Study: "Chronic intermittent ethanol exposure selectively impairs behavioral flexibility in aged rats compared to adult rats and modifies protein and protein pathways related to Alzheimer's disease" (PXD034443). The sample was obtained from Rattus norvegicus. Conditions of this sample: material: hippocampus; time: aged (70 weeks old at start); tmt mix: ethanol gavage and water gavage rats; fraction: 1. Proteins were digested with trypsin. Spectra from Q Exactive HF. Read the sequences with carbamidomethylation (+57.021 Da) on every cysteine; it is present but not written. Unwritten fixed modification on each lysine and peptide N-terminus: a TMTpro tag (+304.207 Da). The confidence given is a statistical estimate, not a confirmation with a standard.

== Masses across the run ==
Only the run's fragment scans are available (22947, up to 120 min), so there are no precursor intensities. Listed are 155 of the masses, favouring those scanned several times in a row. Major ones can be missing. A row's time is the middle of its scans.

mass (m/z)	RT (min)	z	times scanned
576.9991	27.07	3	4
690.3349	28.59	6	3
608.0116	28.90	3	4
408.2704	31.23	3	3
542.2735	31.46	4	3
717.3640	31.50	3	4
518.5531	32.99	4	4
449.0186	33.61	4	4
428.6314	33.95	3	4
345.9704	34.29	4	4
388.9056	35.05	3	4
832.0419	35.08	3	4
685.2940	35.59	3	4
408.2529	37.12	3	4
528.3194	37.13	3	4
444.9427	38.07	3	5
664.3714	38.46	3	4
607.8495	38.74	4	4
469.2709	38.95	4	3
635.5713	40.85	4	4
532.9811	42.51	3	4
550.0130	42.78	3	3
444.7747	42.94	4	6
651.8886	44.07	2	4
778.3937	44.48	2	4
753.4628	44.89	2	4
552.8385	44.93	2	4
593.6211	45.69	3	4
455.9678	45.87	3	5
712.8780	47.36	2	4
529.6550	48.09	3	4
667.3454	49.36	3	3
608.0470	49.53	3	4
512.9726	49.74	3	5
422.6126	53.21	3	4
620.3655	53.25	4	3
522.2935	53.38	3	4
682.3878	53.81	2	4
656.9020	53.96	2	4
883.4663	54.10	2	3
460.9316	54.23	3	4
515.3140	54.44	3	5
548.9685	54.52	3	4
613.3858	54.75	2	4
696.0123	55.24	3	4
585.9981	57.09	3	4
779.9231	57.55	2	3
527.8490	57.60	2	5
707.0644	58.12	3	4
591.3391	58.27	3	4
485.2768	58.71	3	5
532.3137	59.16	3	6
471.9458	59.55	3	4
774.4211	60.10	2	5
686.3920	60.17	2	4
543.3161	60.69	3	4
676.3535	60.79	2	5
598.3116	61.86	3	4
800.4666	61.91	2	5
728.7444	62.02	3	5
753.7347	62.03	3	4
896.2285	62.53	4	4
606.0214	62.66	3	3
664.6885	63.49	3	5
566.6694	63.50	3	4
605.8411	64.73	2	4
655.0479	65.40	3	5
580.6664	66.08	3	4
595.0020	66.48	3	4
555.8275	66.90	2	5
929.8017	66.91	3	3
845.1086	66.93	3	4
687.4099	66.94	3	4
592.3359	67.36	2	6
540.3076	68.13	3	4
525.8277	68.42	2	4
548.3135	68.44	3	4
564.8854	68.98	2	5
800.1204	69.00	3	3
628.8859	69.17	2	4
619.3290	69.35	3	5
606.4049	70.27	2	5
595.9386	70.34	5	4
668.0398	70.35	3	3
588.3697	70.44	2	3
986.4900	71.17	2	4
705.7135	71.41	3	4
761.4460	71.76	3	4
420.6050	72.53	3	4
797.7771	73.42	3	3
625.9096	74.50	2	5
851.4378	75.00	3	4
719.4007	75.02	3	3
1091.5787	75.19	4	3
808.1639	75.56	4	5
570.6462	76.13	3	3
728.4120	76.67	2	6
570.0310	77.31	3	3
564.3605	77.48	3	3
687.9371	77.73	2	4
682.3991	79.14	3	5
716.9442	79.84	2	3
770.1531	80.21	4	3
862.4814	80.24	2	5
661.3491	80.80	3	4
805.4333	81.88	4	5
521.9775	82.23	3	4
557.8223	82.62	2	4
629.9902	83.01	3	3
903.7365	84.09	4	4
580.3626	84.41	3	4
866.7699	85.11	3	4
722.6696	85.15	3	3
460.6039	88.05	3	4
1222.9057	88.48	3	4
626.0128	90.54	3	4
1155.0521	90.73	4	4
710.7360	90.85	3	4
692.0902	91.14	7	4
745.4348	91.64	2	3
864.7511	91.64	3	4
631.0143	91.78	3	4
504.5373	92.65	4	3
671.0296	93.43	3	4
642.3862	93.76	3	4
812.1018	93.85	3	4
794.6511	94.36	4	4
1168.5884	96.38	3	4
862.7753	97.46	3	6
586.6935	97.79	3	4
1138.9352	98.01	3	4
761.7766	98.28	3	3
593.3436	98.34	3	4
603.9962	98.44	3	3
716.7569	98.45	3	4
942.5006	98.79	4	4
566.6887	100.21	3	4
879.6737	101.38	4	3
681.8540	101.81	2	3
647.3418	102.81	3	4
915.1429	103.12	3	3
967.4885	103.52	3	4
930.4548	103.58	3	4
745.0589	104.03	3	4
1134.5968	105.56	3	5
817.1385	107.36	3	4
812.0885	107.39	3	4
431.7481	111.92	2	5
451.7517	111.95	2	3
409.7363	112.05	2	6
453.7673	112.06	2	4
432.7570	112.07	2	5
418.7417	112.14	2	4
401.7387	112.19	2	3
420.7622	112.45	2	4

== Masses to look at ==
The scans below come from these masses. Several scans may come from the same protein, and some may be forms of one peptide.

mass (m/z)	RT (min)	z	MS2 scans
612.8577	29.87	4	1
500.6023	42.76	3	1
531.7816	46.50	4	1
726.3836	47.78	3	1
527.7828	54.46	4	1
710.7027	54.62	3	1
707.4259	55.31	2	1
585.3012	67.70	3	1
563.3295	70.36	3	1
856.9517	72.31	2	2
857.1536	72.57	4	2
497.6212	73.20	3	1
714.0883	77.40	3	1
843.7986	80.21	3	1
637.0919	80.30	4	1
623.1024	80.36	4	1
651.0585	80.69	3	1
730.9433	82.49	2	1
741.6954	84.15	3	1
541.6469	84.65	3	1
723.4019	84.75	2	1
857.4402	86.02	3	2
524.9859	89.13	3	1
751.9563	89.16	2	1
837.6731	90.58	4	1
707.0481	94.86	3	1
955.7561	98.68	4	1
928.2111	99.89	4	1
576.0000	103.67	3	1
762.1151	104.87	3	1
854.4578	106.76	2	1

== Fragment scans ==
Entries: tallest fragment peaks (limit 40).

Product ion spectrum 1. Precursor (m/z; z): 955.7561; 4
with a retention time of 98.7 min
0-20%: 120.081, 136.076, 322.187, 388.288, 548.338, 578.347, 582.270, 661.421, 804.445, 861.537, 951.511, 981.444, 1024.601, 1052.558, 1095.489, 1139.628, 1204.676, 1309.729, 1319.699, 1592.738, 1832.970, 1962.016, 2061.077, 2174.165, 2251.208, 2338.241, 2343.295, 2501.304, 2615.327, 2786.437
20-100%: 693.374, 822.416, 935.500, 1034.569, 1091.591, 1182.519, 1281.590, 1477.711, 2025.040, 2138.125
Peptide call: SSVDELVGIDYSLLKDPVVSNGNLDMEFR (high, 99%)
Protein: Phospholipid transfer protein (Pltp, E9PSP1)
Assigned peaks:
* 120.081 = imm F
* 136.076 = imm Y
* 322.187 = y2
* 548.338 = KD internal
* 578.347 = b3
* 582.270 = y4
* 661.421 = LKD internal
* 693.374 = b4
* 822.416 = b5
* 935.500 = b6
* 981.444 = y8
* 1034.569 = b7
* 1091.591 = b8
* 1095.489 = y9
* 1182.519 = y10
* 1204.676 = b9
* 1281.590 = y11
* 1319.699 = b10
* 1477.711 = y13
* 1592.738 = y14
* 2025.040 = y15
* 2138.125 = y16
* 2251.208 = y17
* 2338.241 = y18
* 2343.295 = b16
* 2501.304 = y19
* 2786.437 = y22

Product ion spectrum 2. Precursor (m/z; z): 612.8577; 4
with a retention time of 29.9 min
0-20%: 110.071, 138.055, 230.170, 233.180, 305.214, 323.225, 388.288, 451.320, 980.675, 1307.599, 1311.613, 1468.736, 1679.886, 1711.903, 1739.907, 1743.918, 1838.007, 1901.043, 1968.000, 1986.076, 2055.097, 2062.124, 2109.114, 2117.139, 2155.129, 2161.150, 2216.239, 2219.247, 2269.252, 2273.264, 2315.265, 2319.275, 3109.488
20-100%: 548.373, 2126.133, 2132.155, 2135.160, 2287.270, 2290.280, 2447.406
Peptide call: KNEEDEN(deam)KPK (low, 50%); KN(deam)EEDENKPK (very low, 15%)
Protein: SBF1/SBF2 domain-containing protein (6430548M08Rikl, A6IZL7), if the peptide is right
Assigned peaks (best match):
* 305.214 = whole tag
* 451.320 = y1
* 548.373 = y2
* 980.675 = y3
* 1468.736 = b7
* 1711.903 = y9
* 1901.043 = b8

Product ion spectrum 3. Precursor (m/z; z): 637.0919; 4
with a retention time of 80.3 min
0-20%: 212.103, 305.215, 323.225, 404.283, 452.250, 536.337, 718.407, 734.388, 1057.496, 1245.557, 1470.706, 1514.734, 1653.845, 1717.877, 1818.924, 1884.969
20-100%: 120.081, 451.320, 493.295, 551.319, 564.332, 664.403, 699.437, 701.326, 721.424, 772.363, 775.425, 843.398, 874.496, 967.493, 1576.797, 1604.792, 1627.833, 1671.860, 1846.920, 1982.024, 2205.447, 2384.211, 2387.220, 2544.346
Peptide call: TSAPGGVPLQPQELEFTK + a calcium ion in place of two protons (+37.947 Da) (site open) (fairly high, 90%)
Protein: Cytochrome b-c1 complex subunit 2, mitochondrial (Uqcrc2, P32551)
Assigned peaks:
* 120.081 = imm F
* 212.103 = PGG internal
* 305.215 = whole tag
* 451.320 = y1
* 493.295 = b2
* 536.337 = a3
* 564.332 = b3
* 699.437 = y3
* 718.407 = b5
* 775.425 = b6
* 874.496 = b7
* 1576.797 = a13
* 1604.792 = b13
* 1653.845 = y11-18
* 1671.860 = y11
* 1717.877 = b14
* 1818.924 = a15
* 1846.920 = b15
* 1884.969 = y14
* 1982.024 = y15

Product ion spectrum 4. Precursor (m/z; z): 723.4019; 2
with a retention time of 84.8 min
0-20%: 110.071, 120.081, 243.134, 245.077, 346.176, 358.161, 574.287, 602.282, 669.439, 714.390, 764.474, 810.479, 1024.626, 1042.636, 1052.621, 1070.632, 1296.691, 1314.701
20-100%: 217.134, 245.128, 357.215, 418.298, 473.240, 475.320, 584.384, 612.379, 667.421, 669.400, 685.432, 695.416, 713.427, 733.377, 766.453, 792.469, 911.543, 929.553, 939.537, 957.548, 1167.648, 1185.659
Peptide call: LGHTPFLDEL (high, 99%)
Protein: Cytochrome b-c1 complex subunit 2, mitochondrial (Uqcrc2, P32551)
Assigned peaks:
* 110.071 = imm H
* 120.081 = imm F
* 217.134 = PF-28 internal
* 243.134 = y2-18
* 245.077 = DE internal
* 245.128 = PF internal
* 346.176 = TPF internal
* 358.161 = y3-18
* 418.298 = b1
* 473.240 = PFLD internal
* 475.320 = b2
* 584.384 = a3
* 602.282 = PFLDE internal
* 612.379 = b3
* 685.432 = a4
* 695.416 = b4-18
* 713.427 = b4
* 714.390 = p-18^2
* 733.377 = y6
* 792.469 = b5-18
* 810.479 = b5
* 929.553 = a6
* 939.537 = b6-18
* 957.548 = b6
* 1042.636 = a7
* 1052.621 = b7-18
* 1070.632 = b7
* 1167.648 = b8-18
* 1185.659 = b8
* 1296.691 = b9-18
* 1314.701 = b9

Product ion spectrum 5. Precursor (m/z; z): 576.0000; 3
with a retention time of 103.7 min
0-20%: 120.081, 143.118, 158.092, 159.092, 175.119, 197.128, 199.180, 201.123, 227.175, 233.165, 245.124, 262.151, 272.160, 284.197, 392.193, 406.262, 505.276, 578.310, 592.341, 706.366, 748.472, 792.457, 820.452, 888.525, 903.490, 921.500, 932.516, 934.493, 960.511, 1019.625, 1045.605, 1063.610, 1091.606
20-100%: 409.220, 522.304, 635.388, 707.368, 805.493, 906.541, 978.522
Peptide call: TWDLTGLLLFSR (high, 99%)
Protein: Contactin-associated protein 1 (Cntnap1, P97846)
Assigned peaks:
* 120.081 = imm F
* 158.092 = y1-17
* 159.092 = imm W
* 175.119 = y1
* 199.180 = LL-28 internal
* 227.175 = LL internal
* 245.124 = y2-17
* 262.151 = y2
* 272.160 = LTG internal
* 284.197 = GLL internal
* 392.193 = y3-17
* 406.262 = b1
* 409.220 = y3
* 505.276 = y4-17
* 522.304 = y4
* 592.341 = b2
* 635.388 = y5
* 707.368 = b3
* 748.472 = y6
* 792.457 = a4
* 805.493 = y7
* 820.452 = b4
* 888.525 = y8-18
* 903.490 = b5-18
* 906.541 = y8
* 921.500 = b5
* 960.511 = b6-18
* 978.522 = b6
* 1019.625 = y9
* 1063.610 = a7
* 1091.606 = b7

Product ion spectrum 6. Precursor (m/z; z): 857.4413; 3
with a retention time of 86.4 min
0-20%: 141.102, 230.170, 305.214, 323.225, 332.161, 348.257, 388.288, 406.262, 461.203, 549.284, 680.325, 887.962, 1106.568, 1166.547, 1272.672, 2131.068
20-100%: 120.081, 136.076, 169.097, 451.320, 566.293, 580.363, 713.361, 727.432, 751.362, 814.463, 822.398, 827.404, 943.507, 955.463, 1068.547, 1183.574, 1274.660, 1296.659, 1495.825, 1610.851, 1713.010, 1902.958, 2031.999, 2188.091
Peptide call: TCFNQLDLPAYESFEK (high, 99%)
Protein: E3 ubiquitin-protein ligase HUWE1 (Huwe1, P51593)
Assigned peaks:
* 120.081 = imm F
* 136.076 = imm Y
* 141.102 = PA-28 internal
* 169.097 = PA internal
* 305.214 = whole tag
* 332.161 = PAY internal
* 406.262 = b1
* 451.320 = y1
* 461.203 = PAYE internal
* 566.293 = b2
* 580.363 = y2
* 713.361 = b3
* 727.432 = y3
* 814.463 = y4
* 827.404 = b4
* 943.507 = y5
* 955.463 = b5
* 1068.547 = b6
* 1106.568 = y6
* 1166.547 = b7-17
* 1183.574 = b7
* 1274.660 = y8
* 1296.659 = b8

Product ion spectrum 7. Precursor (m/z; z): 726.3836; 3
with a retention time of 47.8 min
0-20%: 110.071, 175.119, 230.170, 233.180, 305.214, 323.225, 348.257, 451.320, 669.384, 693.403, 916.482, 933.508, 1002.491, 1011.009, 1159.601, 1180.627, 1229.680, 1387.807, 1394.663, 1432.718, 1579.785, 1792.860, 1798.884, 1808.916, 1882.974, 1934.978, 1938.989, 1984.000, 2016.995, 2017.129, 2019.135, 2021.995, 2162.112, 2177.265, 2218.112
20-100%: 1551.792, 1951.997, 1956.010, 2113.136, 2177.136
Peptide call: TQQDRPEICFM(ox)K (fairly high, 90%)
Protein: Calcium-transporting ATPase type 2C member 1 (Atp2c1, Q64566)
Assigned peaks:
* 305.214 = whole tag
* 451.320 = y1
* 916.482 = b5-17
* 933.508 = b5
* 1159.601 = b7
* 1432.718 = b9
* 1551.792 = a10
* 1579.785 = b10
* 2177.136 = p

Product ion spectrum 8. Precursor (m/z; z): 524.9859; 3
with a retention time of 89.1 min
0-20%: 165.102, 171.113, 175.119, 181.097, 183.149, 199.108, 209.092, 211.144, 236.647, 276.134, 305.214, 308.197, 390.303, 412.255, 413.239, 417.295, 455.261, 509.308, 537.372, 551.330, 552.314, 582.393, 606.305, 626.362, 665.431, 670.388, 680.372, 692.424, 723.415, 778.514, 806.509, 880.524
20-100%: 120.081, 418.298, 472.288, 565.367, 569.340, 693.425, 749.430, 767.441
Peptide call: LFQLPTPPLSR (high, 99%)
Protein: Choline/ethanolaminephosphotransferase 1 (Cept1, Q6AXM5)
Assigned peaks:
* 120.081 = imm F
* 171.113 = PT-28 internal
* 175.119 = y1
* 181.097 = PT-18 internal
* 183.149 = LP-28 internal
* 199.108 = PT internal
* 211.144 = LP internal
* 236.647 = y4^2
* 276.134 = FQ internal
* 305.214 = whole tag
* 308.197 = PPL internal
* 390.303 = a1
* 418.298 = b1
* 455.261 = y4-17
* 472.288 = y4
* 537.372 = a2
* 551.330 = y5-18
* 552.314 = y5-17
* 565.367 = b2
* 569.340 = y5
* 665.431 = a3
* 670.388 = y6
* 693.425 = b3
* 749.430 = y7-18
* 767.441 = y7
* 778.514 = a4
* 806.509 = b4
* 880.524 = y8

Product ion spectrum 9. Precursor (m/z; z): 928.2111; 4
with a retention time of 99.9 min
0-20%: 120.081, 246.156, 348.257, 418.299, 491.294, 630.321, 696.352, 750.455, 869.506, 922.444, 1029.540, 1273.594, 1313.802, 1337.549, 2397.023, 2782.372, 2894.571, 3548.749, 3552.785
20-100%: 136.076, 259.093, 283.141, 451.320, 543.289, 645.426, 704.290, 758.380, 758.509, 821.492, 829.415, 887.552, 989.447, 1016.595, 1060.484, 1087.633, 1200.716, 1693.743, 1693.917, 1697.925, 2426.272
Peptide call: LNLLEEALIPGQYEEPYCNVACAGASPAEAR (high, 99%)
Protein: Carnosine synthase 1 (Carns1, A0ABK0L9C0)
Assigned peaks:
* 136.076 = imm Y
* 246.156 = y2
* 259.093 = EE internal
* 283.141 = PGQ internal
* 418.299 = b1
* 543.289 = y5
* 630.321 = y6
* 645.426 = b3
* 704.290 = PGQYEE internal
* 758.380 = y8
* 758.509 = b4
* 829.415 = y9
* 887.552 = b5
* 989.447 = y10
* 1016.595 = b6
* 1060.484 = y11
* 1087.633 = b7
* 1200.716 = b8
* 1273.594 = y13
* 1313.802 = b9
* 1693.743 = y16
* 2397.023 = y22

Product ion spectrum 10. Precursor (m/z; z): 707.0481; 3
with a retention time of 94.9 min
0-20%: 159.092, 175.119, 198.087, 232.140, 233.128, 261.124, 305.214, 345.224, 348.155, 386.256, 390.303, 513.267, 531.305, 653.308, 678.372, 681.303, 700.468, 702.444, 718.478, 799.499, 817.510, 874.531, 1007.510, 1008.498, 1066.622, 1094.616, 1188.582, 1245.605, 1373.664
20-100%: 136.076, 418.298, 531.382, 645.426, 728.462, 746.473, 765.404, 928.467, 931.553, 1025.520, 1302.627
Peptide call: LLNTAGGYPYSFWIGR (high, 99%)
Protein: Contactin-associated protein 1 (Cntnap1, P97846)
Assigned peaks:
* 136.076 = imm Y
* 159.092 = imm W
* 175.119 = y1
* 232.140 = y2
* 233.128 = YP-28 internal
* 261.124 = YP internal
* 305.214 = whole tag
* 345.224 = y3
* 348.155 = PYS internal
* 390.303 = a1
* 418.298 = b1
* 513.267 = y8^2
* 531.305 = y4
* 531.382 = b2
* 645.426 = b3
* 678.372 = y5
* 681.303 = PYSFW internal
* 718.478 = a4
* 728.462 = b4-18
* 746.473 = b4
* 765.404 = y6
* 799.499 = b5-18
* 817.510 = b5
* 874.531 = b6
* 928.467 = y7
* 931.553 = b7
* 1007.510 = y8-18
* 1008.498 = y8-17
* 1025.520 = y8
* 1066.622 = a8
* 1094.616 = b8
* 1188.582 = y9
* 1245.605 = y10
* 1302.627 = y11
* 1373.664 = y12

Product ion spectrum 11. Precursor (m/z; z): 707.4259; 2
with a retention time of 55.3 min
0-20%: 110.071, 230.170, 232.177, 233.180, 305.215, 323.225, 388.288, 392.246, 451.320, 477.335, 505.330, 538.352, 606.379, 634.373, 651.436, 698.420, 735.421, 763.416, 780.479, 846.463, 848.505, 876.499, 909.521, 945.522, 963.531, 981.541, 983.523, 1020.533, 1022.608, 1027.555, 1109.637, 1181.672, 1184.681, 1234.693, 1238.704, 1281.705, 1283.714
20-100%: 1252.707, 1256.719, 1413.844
Peptide call: SLEELSK (high, 99%)
Protein: Calcium-transporting ATPase type 2C member 1 (Atp2c1, Q64566)
Assigned peaks:
* 305.215 = whole tag
* 392.246 = b1
* 451.320 = y1
* 477.335 = a2
* 505.330 = b2
* 538.352 = y2
* 606.379 = a3
* 634.373 = b3
* 651.436 = y3
* 698.420 = p-18^2
* 735.421 = a4
* 763.416 = b4
* 780.479 = y4
* 848.505 = a5
* 876.499 = b5
* 909.521 = y5
* 945.522 = b6-18
* 963.531 = b6
* 1022.608 = y6
* 1413.844 = p

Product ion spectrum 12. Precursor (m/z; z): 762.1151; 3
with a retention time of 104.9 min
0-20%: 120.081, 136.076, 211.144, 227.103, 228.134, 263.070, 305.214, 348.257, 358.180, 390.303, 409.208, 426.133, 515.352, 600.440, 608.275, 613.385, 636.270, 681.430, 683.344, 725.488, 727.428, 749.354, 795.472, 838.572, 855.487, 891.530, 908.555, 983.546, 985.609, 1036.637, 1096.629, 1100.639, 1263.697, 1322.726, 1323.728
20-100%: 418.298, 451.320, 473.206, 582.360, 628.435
Peptide call: IPIPLM(ox)DYILNVMK (high, 99%)
Protein: E3 ubiquitin-protein ligase HUWE1 (Huwe1, P51593)
Assigned peaks:
* 136.076 = imm Y
* 211.144 = PI internal
* 228.134 = LN internal
* 263.070 = M(ox)D internal
* 305.214 = whole tag
* 358.180 = PLM(ox) internal
* 390.303 = a1
* 418.298 = b1
* 426.133 = M(ox)DY internal
* 451.320 = y1
* 473.206 = PLM(ox)D internal
* 515.352 = b2
* 582.360 = y2
* 600.440 = a3
* 628.435 = b3
* 636.270 = PLM(ox)DY internal
* 681.430 = y3
* 683.344 = PIPLM(ox)D internal
* 725.488 = b4
* 749.354 = PLM(ox)DYI internal
* 795.472 = y4
* 838.572 = b5
* 891.530 = y5-17
* 908.555 = y5
* 985.609 = b6
* 1036.637 = b7-64
* 1100.639 = b7
* 1263.697 = b8

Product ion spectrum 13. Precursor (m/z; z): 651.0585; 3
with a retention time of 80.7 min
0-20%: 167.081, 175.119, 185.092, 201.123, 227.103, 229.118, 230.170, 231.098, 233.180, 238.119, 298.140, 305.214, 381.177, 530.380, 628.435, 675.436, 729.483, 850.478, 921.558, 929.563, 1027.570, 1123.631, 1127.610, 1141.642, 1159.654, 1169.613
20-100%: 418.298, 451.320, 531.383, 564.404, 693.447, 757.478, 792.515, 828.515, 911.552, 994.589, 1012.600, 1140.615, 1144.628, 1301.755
Peptide call: LLPEATTEVEIK (high, 99%)
Protein: Sodium channel protein type 8 subunit alpha (Scn8a, O88420)
Assigned peaks:
* 201.123 = EV-28 internal
* 227.103 = PE internal
* 229.118 = EV internal
* 231.098 = TE internal
* 298.140 = PEA internal
* 305.214 = whole tag
* 418.298 = b1
* 451.320 = y1
* 531.383 = b2
* 564.404 = y2
* 628.435 = b3
* 675.436 = y3-18
* 693.447 = y3
* 729.483 = a4
* 757.478 = b4
* 792.515 = y4
* 828.515 = b5
* 911.552 = b6-18
* 921.558 = y5
* 929.563 = b6
* 1012.600 = b7-18
* 1141.642 = b8-18
* 1159.654 = b8

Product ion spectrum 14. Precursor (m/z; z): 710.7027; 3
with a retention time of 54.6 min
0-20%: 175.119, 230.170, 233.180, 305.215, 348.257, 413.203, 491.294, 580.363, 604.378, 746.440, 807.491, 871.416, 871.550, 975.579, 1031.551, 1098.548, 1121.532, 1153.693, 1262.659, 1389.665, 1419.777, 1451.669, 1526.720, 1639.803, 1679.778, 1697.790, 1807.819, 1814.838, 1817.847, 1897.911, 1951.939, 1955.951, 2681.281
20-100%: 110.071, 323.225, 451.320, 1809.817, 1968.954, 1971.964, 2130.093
Peptide call: WLHNEDQMAVEK with a sodium ion in place of a proton (+21.982 Da); the site is not settled (fairly high, 90%)
Protein: Transaldolase (Taldo1, Q9EQS0)
Assigned peaks:
* 110.071 = imm H
* 305.215 = whole tag
* 451.320 = y1
* 491.294 = b1
* 580.363 = y2
* 604.378 = b2
* 1121.532 = b6
* 1389.665 = y9
* 1451.669 = b9
* 1526.720 = y10
* 1639.803 = y11
* 1679.778 = b11
* 2130.093 = p

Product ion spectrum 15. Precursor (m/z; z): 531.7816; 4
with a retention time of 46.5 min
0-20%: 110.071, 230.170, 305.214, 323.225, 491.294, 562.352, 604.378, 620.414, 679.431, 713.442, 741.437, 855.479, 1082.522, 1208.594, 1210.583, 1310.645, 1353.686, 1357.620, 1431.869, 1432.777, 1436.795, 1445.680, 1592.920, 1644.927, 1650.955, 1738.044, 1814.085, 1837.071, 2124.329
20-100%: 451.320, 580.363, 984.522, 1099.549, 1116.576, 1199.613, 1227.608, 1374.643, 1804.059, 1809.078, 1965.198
Relative to scan 14, this peptide measures about 5.99 Da lighter. The peaks in common include that scan's b1, b2, y1 and y2. Moved by the same mass: scan 14's b9 to 1445.680.
Peptide call: WLHNEDQM(ox)AVEK (high, 99%)
Protein: Transaldolase (Taldo1, Q9EQS0)
Assigned peaks:
* 110.071 = imm H
* 305.214 = whole tag
* 451.320 = y1
* 491.294 = b1
* 562.352 = y2-18
* 580.363 = y2
* 604.378 = b2
* 679.431 = y3
* 713.442 = a3
* 741.437 = b3
* 855.479 = b4
* 984.522 = b5
* 1082.522 = b6-17
* 1099.549 = b6
* 1199.613 = a7
* 1210.583 = b7-17
* 1227.608 = b7
* 1310.645 = b8-64
* 1357.620 = b8-17
* 1374.643 = b8
* 1445.680 = b9

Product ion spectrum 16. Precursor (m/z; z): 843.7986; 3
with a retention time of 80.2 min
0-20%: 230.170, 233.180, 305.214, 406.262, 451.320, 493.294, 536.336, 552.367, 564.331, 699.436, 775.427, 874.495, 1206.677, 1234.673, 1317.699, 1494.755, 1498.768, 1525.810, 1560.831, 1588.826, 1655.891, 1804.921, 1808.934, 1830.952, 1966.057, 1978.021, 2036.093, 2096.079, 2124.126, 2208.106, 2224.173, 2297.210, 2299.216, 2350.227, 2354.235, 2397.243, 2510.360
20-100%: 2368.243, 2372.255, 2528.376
Relative to scan 3, this peptide measures about 15.96 Da lighter. Recurring here: scan 3's b2, b3, b6, b7, y1 and y3. Moved by the same mass: scan 3's b13 to 1588.826, b15 to 1830.952, y11 to 1655.891, y15 to 1966.057.
Peptide call: TSAPGGVPLQPQELEFTK and a sodium ion in place of a proton (+21.982 Da), position not fixed by the fragments (fairly high, 90%)
Protein: Cytochrome b-c1 complex subunit 2, mitochondrial (Uqcrc2, P32551)
Assigned peaks:
* 305.214 = whole tag
* 406.262 = b1
* 451.320 = y1
* 493.294 = b2
* 536.336 = a3
* 552.367 = y2
* 564.331 = b3
* 699.436 = y3
* 775.427 = b6
* 874.495 = b7
* 1317.699 = y8
* 1560.831 = a13
* 1588.826 = b13
* 1655.891 = y11
* 1830.952 = b15
* 1966.057 = y15
* 1978.021 = b16
* 2124.126 = y17

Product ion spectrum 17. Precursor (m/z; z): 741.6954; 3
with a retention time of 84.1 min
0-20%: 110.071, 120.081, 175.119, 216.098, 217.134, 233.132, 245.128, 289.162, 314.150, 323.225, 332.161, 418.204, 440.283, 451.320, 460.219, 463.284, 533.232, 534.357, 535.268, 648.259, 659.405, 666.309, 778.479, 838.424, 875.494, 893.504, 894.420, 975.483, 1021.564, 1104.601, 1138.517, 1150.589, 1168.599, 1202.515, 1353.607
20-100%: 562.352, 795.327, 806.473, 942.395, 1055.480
Peptide call: TGVPFSQM(ox)IFFDDENR (high, 99%)
Protein: Magnesium-dependent phosphatase 1 (Mdp1, D4A4U3)
Assigned peaks:
* 120.081 = imm F
* 175.119 = y1
* 216.098 = SQ internal
* 217.134 = PF-28 internal
* 245.128 = PF internal
* 289.162 = y2
* 314.150 = PFS-18 internal
* 332.161 = PFS internal
* 418.204 = y3
* 460.219 = PFSQ internal
* 463.284 = b2
* 533.232 = y4
* 534.357 = a3
* 562.352 = b3
* 648.259 = y5
* 659.405 = b4
* 778.479 = a5
* 795.327 = y6
* 806.473 = b5
* 875.494 = b6-18
* 893.504 = b6
* 942.395 = y7
* 1021.564 = b7
* 1055.480 = y8
* 1104.601 = b8-64
* 1138.517 = y9-64
* 1150.589 = b8-18
* 1168.599 = b8
* 1202.515 = y9
* 1353.607 = y11-64

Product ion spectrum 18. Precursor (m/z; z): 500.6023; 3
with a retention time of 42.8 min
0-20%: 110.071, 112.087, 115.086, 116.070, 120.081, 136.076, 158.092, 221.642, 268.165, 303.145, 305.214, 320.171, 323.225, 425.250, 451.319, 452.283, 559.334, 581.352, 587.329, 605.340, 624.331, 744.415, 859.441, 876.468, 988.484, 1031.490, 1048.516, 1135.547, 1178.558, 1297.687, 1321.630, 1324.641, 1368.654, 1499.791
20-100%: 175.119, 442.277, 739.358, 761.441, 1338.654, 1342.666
Peptide call: FGDDYRPGLR (high, 99%)
Protein: Heparan sulfate 2-O-sulfotransferase 1 (Hs2st1, G3V7N0)
Assigned peaks:
* 112.087 = imm R-17
* 120.081 = imm F
* 136.076 = imm Y
* 158.092 = y1-17
* 175.119 = y1
* 221.642 = y4^2
* 268.165 = PGL internal
* 305.214 = whole tag
* 320.171 = YR internal
* 425.250 = y4-17
* 442.277 = y4
* 452.283 = b1
* 581.352 = y5-17
* 624.331 = b3
* 739.358 = b4
* 744.415 = y6-17
* 761.441 = y6
* 859.441 = y7-17
* 876.468 = y7
* 1031.490 = y9-17
* 1048.516 = y9
* 1499.791 = p

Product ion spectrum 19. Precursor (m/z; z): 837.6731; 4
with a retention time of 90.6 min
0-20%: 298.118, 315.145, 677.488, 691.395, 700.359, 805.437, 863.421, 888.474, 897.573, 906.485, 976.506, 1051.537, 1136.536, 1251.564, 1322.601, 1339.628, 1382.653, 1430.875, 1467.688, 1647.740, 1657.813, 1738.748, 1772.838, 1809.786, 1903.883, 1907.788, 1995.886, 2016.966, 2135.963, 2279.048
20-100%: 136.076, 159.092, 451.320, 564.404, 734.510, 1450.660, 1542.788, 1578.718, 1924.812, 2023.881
Peptide call: EEHYLCDAQQCADVIWQYGLLK (high, 99%)
Protein: Glutathione S-transferase LANCL1 (Lancl1, Q9QX69)
Assigned peaks:
* 136.076 = imm Y
* 159.092 = imm W
* 315.145 = WQ internal
* 451.320 = y1
* 564.404 = y2
* 677.488 = y3
* 700.359 = b3
* 734.510 = y4
* 863.421 = b4
* 897.573 = y5
* 976.506 = b5
* 1136.536 = b6
* 1251.564 = b7
* 1322.601 = b8
* 1450.660 = b9
* 1578.718 = b10
* 1738.748 = b11
* 1809.786 = b12
* 1907.788 = b13-17
* 1924.812 = b13
* 1995.886 = a14
* 2023.881 = b14

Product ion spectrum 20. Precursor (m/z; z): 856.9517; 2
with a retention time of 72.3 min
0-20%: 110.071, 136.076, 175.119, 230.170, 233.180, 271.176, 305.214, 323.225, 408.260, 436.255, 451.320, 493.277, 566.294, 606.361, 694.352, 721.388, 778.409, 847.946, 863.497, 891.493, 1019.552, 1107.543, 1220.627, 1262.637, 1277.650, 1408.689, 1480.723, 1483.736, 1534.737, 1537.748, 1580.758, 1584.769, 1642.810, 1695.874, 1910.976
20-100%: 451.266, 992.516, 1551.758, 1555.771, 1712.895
Peptide call: MGLDGLQQDYIR (high, 99%)
Protein: Calcium-transporting ATPase type 2C member 1 (Atp2c1, Q64566)
Assigned peaks:
* 136.076 = imm Y
* 175.119 = y1
* 271.176 = y2-17
* 305.214 = whole tag
* 408.260 = a1
* 436.255 = b1
* 451.266 = y3
* 493.277 = b2
* 566.294 = y4
* 606.361 = b3
* 694.352 = y5
* 721.388 = b4
* 778.409 = b5
* 847.946 = p-18^2
* 863.497 = a6
* 891.493 = b6
* 992.516 = y8
* 1019.552 = b7
* 1107.543 = y9
* 1220.627 = y10
* 1262.637 = b9
* 1277.650 = y11
* 1712.895 = p

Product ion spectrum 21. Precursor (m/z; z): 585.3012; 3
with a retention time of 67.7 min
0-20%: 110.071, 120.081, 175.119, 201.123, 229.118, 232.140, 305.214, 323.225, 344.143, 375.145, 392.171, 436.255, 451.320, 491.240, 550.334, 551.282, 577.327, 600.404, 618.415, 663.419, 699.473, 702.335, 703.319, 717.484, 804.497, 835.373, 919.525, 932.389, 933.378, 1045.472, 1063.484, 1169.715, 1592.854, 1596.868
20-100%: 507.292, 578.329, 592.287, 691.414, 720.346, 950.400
Peptide call: MAAILDDQTVCGR (high, 99%)
Protein: Glutamate receptor ionotropic, kainate 5 (Grik5, Q63273)
Assigned peaks:
* 175.119 = y1
* 201.123 = TV internal
* 229.118 = LD internal
* 232.140 = y2
* 305.214 = whole tag
* 344.143 = LDD internal
* 375.145 = y3-17
* 392.171 = y3
* 436.255 = b1
* 491.240 = y4
* 507.292 = b2
* 550.334 = a3
* 578.329 = b3
* 592.287 = y5
* 663.419 = a4
* 691.414 = b4
* 702.335 = y6-18
* 703.319 = y6-17
* 720.346 = y6
* 804.497 = b5
* 835.373 = y7
* 919.525 = b6
* 932.389 = y8-18
* 933.378 = y8-17
* 950.400 = y8
* 1045.472 = y9-18
* 1063.484 = y9

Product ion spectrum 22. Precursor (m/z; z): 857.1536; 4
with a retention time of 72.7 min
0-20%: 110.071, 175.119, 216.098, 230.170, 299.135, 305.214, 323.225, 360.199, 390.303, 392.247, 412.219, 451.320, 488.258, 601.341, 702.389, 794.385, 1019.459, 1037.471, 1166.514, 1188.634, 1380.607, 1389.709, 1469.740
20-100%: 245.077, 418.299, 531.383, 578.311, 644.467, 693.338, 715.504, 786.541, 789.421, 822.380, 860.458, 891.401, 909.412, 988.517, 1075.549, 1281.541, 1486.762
Peptide call: SGEDESQEDVLMDEAPSNLSQASTLQANR (high, 99%)
Protein: E3 ubiquitin-protein ligase HUWE1 (Huwe1, P51593)
Assigned peaks:
* 175.119 = y1
* 216.098 = SQ internal
* 245.077 = ED internal
* 299.135 = PSN internal
* 305.214 = whole tag
* 360.199 = y3
* 392.247 = b1
* 412.219 = PSNL internal
* 488.258 = y4
* 578.311 = b3
* 601.341 = y5
* 693.338 = b4
* 702.389 = y6
* 789.421 = y7
* 794.385 = a5
* 822.380 = b5
* 860.458 = y8
* 891.401 = b6-18
* 909.412 = b6
* 988.517 = y9
* 1019.459 = b7-18
* 1037.471 = b7
* 1075.549 = y10
* 1166.514 = b8
* 1188.634 = y11
* 1281.541 = b9
* 1380.607 = b10
* 1389.709 = y13
* 1469.740 = y14-17
* 1486.762 = y14

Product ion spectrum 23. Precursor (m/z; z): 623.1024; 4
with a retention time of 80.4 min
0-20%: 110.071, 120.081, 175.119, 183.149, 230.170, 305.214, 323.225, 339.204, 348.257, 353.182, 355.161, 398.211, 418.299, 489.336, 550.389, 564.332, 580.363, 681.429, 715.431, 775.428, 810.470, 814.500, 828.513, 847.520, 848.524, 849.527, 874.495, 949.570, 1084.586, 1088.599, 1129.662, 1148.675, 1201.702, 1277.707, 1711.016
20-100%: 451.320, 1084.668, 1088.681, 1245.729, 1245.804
Peptide call: TSAPGGVPLQPQELEFT(-h2o)K (very low, 35%)
Protein: Cytochrome b-c1 complex subunit 2, mitochondrial (Uqcrc2, P32551), if the peptide is right
Assigned peaks:
* 120.081 = imm F
* 305.214 = whole tag
* 451.320 = y1
* 564.332 = b3
* 681.429 = y3
* 775.428 = b6
* 810.470 = y4
* 874.495 = b7
* 1277.707 = y8

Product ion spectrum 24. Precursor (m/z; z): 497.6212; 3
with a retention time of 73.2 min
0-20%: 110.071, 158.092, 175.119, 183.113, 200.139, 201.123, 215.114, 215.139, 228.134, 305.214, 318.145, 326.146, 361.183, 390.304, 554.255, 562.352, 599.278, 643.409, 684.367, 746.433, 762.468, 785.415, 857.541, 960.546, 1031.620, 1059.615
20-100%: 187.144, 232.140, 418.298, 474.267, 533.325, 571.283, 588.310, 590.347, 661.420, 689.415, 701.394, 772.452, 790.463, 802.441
Peptide call: LN(deam)GVTLNLEGR (high, 99%)
Protein: Contactin-associated protein 1 (Cntnap1, P97846)
Assigned peaks:
* 158.092 = y1-17
* 175.119 = y1
* 183.113 = VT-18 internal
* 187.144 = TL-28 internal
* 200.139 = LN-28 internal
* 201.123 = VT internal
* 215.114 = y2-17
* 215.139 = TL internal
* 228.134 = LN internal
* 232.140 = y2
* 305.214 = whole tag
* 361.183 = y3
* 390.304 = a1
* 418.298 = b1
* 474.267 = y4
* 533.325 = b2
* 562.352 = a3
* 571.283 = y5-17
* 588.310 = y5
* 590.347 = b3
* 661.420 = a4
* 684.367 = y6-17
* 689.415 = b4
* 701.394 = y6
* 762.468 = a5
* 772.452 = b5-18
* 785.415 = y7-17
* 790.463 = b5
* 802.441 = y7

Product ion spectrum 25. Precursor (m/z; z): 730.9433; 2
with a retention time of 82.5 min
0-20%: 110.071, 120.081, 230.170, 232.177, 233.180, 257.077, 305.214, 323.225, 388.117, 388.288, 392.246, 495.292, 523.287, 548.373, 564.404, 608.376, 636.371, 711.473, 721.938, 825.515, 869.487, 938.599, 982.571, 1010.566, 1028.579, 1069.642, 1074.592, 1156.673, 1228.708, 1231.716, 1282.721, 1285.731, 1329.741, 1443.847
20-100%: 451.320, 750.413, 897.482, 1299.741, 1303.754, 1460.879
Peptide call: SMLNFLK (high, 99%)
Protein: E3 ubiquitin-protein ligase HUWE1 (Huwe1, P51593)
Assigned peaks:
* 120.081 = imm F
* 305.214 = whole tag
* 392.246 = b1
* 451.320 = y1
* 495.292 = a2
* 523.287 = b2
* 564.404 = y2
* 608.376 = a3
* 636.371 = b3
* 711.473 = y3
* 721.938 = p-18^2
* 750.413 = b4
* 825.515 = y4
* 869.487 = a5
* 897.482 = b5
* 938.599 = y5
* 982.571 = a6
* 1010.566 = b6
* 1069.642 = y6
* 1460.879 = p

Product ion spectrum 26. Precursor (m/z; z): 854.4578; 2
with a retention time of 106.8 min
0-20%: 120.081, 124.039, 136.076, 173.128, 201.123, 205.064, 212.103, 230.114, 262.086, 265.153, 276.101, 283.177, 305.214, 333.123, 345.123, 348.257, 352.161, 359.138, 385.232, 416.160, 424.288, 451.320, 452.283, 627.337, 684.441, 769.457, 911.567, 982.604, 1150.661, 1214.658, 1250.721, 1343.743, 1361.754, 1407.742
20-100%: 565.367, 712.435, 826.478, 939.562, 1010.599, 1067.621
Peptide call: FLFGGLAGM(ox)GATVF (high, 99%)
Protein: Mitochondrial 2-oxoglutarate/malate carrier protein (Slc25a11, P97700)
Assigned peaks:
* 120.081 = imm F
* 173.128 = TV-28 internal
* 201.123 = TV internal
* 205.064 = GM(ox) internal
* 212.103 = GAT-18 internal
* 230.114 = GAT internal
* 262.086 = GM(ox)G internal
* 265.153 = y2
* 276.101 = AGM(ox) internal
* 305.214 = whole tag
* 333.123 = AGM(ox)G internal
* 424.288 = a1
* 452.283 = b1
* 565.367 = b2
* 684.441 = a3
* 712.435 = b3
* 769.457 = b4
* 826.478 = b5
* 911.567 = a6
* 939.562 = b6
* 982.604 = a7
* 1010.599 = b7
* 1067.621 = b8
* 1150.661 = b9-64
* 1214.658 = b9

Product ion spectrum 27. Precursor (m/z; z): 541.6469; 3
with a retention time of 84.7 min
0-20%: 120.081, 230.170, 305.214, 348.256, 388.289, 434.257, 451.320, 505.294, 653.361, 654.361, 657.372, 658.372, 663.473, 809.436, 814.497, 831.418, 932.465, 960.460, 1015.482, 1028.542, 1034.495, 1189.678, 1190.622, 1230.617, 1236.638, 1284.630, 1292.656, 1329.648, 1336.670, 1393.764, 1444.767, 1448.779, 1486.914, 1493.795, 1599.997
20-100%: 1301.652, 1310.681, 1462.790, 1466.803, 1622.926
Peptide call: ELFDELVK with a sodium ion in place of a proton (+21.982 Da); the site is not settled (low, 40%)
Protein: Adenosine kinase (Adk, Q64640), if the peptide is right
Assigned peaks:
* 120.081 = imm F
* 305.214 = whole tag
* 434.257 = b1
* 451.320 = y1
* 663.473 = y3
* 809.436 = b4
* 814.497 = y4
* 932.465 = a5
* 960.460 = b5
* 1189.678 = y7
* 1622.926 = p

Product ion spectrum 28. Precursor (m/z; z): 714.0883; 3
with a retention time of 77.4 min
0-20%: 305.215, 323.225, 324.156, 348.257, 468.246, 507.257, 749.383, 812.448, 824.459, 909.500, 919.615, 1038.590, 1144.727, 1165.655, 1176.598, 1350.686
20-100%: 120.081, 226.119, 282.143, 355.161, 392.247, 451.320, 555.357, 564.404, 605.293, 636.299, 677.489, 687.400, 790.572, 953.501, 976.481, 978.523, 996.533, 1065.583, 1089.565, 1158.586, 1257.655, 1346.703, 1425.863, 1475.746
Peptide call: SPPEPPSPQEILIK (high, 99%)
Protein: Family with sequence similarity 171, member A2 (Fam171a2, D3ZT47)
Assigned peaks:
* 226.119 = PQ internal
* 282.143 = PPS internal
* 305.215 = whole tag
* 324.156 = PPE internal
* 355.161 = PQE internal
* 392.247 = b1
* 451.320 = y1
* 468.246 = PQEI internal
* 507.257 = PPSPQ internal
* 564.404 = y2
* 605.293 = PPEPPS internal
* 636.299 = PPSPQE internal
* 677.489 = y3
* 790.572 = y4
* 812.448 = b5
* 909.500 = b6
* 919.615 = y5
* 978.523 = b7-18
* 996.533 = b7
* 1144.727 = y7
* 1350.686 = b10
* 1425.863 = y10

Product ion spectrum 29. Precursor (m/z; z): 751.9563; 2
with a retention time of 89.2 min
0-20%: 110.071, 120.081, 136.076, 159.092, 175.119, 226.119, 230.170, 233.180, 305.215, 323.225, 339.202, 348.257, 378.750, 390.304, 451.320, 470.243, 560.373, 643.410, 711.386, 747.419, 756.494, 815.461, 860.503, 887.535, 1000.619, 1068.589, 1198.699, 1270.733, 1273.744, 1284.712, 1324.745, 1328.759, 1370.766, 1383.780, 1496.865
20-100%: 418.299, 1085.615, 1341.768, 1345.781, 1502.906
Peptide call: LPQLMLQSLR (high, 99%)
Protein: Cullin-9 (Cul9, A0A0G2K652)
Assigned peaks:
* 175.119 = y1
* 305.215 = whole tag
* 339.202 = PQL internal
* 390.304 = a1
* 418.299 = b1
* 470.243 = PQLM internal
* 643.410 = b3
* 711.386 = PQLMLQ internal
* 747.419 = y6
* 756.494 = b4
* 860.503 = y7
* 887.535 = b5
* 1000.619 = b6
* 1068.589 = y9-17
* 1085.615 = y9
* 1502.906 = p

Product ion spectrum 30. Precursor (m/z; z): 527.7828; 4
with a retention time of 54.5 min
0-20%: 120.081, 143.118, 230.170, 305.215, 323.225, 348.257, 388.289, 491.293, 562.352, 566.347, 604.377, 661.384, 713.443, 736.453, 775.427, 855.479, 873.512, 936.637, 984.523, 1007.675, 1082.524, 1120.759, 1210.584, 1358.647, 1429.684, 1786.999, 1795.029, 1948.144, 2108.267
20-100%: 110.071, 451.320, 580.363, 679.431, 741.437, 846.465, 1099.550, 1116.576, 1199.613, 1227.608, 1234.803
Compared with scan 15, this peptide measures about 16.00 Da lighter. Recurring here: that scan's b3, b4, b5, b6, b7, y1, y2 and y3. Moved by the same mass: that scan's b8 to 1358.647, b9 to 1429.684.
Peptide call: WLHNEDQMAVEK (high, 99%)
Protein: Transaldolase (Taldo1, Q9EQS0)
Assigned peaks:
* 110.071 = imm H
* 305.215 = whole tag
* 451.320 = y1
* 491.293 = b1
* 562.352 = y2-18
* 580.363 = y2
* 604.377 = b2
* 679.431 = y3
* 713.443 = a3
* 741.437 = b3
* 855.479 = b4
* 984.523 = b5
* 1082.524 = b6-17
* 1099.550 = b6
* 1199.613 = a7
* 1210.584 = b7-17
* 1227.608 = b7
* 1358.647 = b8
* 1429.684 = b9

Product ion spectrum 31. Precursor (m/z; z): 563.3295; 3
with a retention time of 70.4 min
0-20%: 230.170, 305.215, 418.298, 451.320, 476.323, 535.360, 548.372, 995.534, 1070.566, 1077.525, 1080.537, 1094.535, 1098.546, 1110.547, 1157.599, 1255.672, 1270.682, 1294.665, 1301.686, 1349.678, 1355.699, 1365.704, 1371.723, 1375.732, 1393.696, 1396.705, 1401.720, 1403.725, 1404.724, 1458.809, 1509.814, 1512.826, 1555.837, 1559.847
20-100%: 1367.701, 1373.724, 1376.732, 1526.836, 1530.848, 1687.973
Peptide call: ILSPEEIEK, carrying a sodium ion in place of a proton (+21.982 Da) at an undetermined site (low, 40%)
Protein: Proteasome subunit alpha type-7 (Psma7, P48004), if the peptide is right
Assigned peaks:
* 305.215 = whole tag
* 418.298 = b1
* 451.320 = y1
* 995.534 = b6
* 1070.566 = y6
* 1157.599 = y7
* 1270.682 = y8
* 1687.973 = p

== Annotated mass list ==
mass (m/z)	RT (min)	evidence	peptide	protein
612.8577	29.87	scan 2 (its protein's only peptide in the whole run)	KNEEDEN(deam)KPK (only a guess)	SBF1/SBF2 domain-containing protein (A6IZL7), if the peptide is right (rests on one peptide)
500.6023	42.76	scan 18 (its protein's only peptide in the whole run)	FGDDYRPGLR	Hs2st1 (rests on one peptide)
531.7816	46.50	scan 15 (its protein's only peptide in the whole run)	WLHNEDQM(ox)AVEK	Taldo1 (rests on one peptide)
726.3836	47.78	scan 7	TQQDRPEICFM(ox)K	Atp2c1
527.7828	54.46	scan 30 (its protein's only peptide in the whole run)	WLHNEDQMAVEK	Taldo1 (rests on one peptide)
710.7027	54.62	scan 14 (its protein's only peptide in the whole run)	WLHNEDQMAVEK + a sodium ion in place of a proton (+21.982 Da) (site open)	Taldo1 (rests on one peptide)
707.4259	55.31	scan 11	SLEELSK	Atp2c1
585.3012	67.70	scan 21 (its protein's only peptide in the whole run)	MAAILDDQTVCGR	Grik5 (rests on one peptide)
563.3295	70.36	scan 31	ILSPEEIEK plus a sodium ion in place of a proton (+21.982 Da), site not determined (only a guess)	Psma7, if the peptide is right
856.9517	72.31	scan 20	MGLDGLQQDYIR	Atp2c1
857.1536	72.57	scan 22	SGEDESQEDVLMDEAPSNLSQASTLQANR	Huwe1
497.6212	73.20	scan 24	LN(deam)GVTLNLEGR	Cntnap1
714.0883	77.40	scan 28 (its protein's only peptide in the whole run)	SPPEPPSPQEILIK	Fam171a2 (rests on one peptide)
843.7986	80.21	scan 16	TSAPGGVPLQPQELEFTK, carrying a sodium ion in place of a proton (+21.982 Da) at an undetermined site	Uqcrc2
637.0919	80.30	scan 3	TSAPGGVPLQPQELEFTK, carrying a calcium ion in place of two protons (+37.947 Da) at an undetermined site	Uqcrc2
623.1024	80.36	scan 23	TSAPGGVPLQPQELEFT(-h2o)K (only a guess)	Uqcrc2, if the peptide is right
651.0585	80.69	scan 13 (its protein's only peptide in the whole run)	LLPEATTEVEIK	Scn8a (rests on one peptide)
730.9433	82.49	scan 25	SMLNFLK	Huwe1
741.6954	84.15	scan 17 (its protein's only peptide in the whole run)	TGVPFSQM(ox)IFFDDENR	Mdp1 (rests on one peptide)
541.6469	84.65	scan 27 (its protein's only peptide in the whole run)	ELFDELVK + a sodium ion in place of a proton (+21.982 Da) (site open) (only a guess)	Adk, if the peptide is right (rests on one peptide)
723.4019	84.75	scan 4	LGHTPFLDEL	Uqcrc2
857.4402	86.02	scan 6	TCFNQLDLPAYESFEK	Huwe1
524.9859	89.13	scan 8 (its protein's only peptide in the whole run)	LFQLPTPPLSR	Cept1 (rests on one peptide)
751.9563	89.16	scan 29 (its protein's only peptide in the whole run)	LPQLMLQSLR	Cul9 (rests on one peptide)
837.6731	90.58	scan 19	EEHYLCDAQQCADVIWQYGLLK	Lancl1
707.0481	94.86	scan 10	LLNTAGGYPYSFWIGR	Cntnap1
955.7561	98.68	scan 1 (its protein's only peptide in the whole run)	SSVDELVGIDYSLLKDPVVSNGNLDMEFR	Pltp (rests on one peptide)
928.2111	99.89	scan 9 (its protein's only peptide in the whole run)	LNLLEEALIPGQYEEPYCNVACAGASPAEAR	Carns1 (rests on one peptide)
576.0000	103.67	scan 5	TWDLTGLLLFSR	Cntnap1
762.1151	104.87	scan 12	IPIPLM(ox)DYILNVMK	Huwe1
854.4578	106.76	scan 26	FLFGGLAGM(ox)GATVF	Slc25a11

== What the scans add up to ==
- Scans 3, 4 and 16: 2 peptides of Cytochrome b-c1 complex subunit 2, mitochondrial (Uqcrc2, P32551). These scans cover residues 24-41 and 443-452 of its 452 residues. Scan 23 may belong here too.
- Scans 5, 10 and 24: 3 peptides of Contactin-associated protein 1 (Cntnap1, P97846). These scans cover residues 392-403, 683-698 and 937-947 of its 1381 residues.
- Scans 6, 12, 22 and 25: 4 peptides of E3 ubiquitin-protein ligase HUWE1 (Huwe1, P51593). These scans cover residues 586-592, 838-851, 2449-2477 and 4420-4435 of its 4454 residues.
- Scans 7, 11 and 20: 3 peptides of Calcium-transporting ATPase type 2C member 1 (Atp2c1, Q64566). These scans cover residues 127-133, 437-448 and 469-480 of its 919 residues.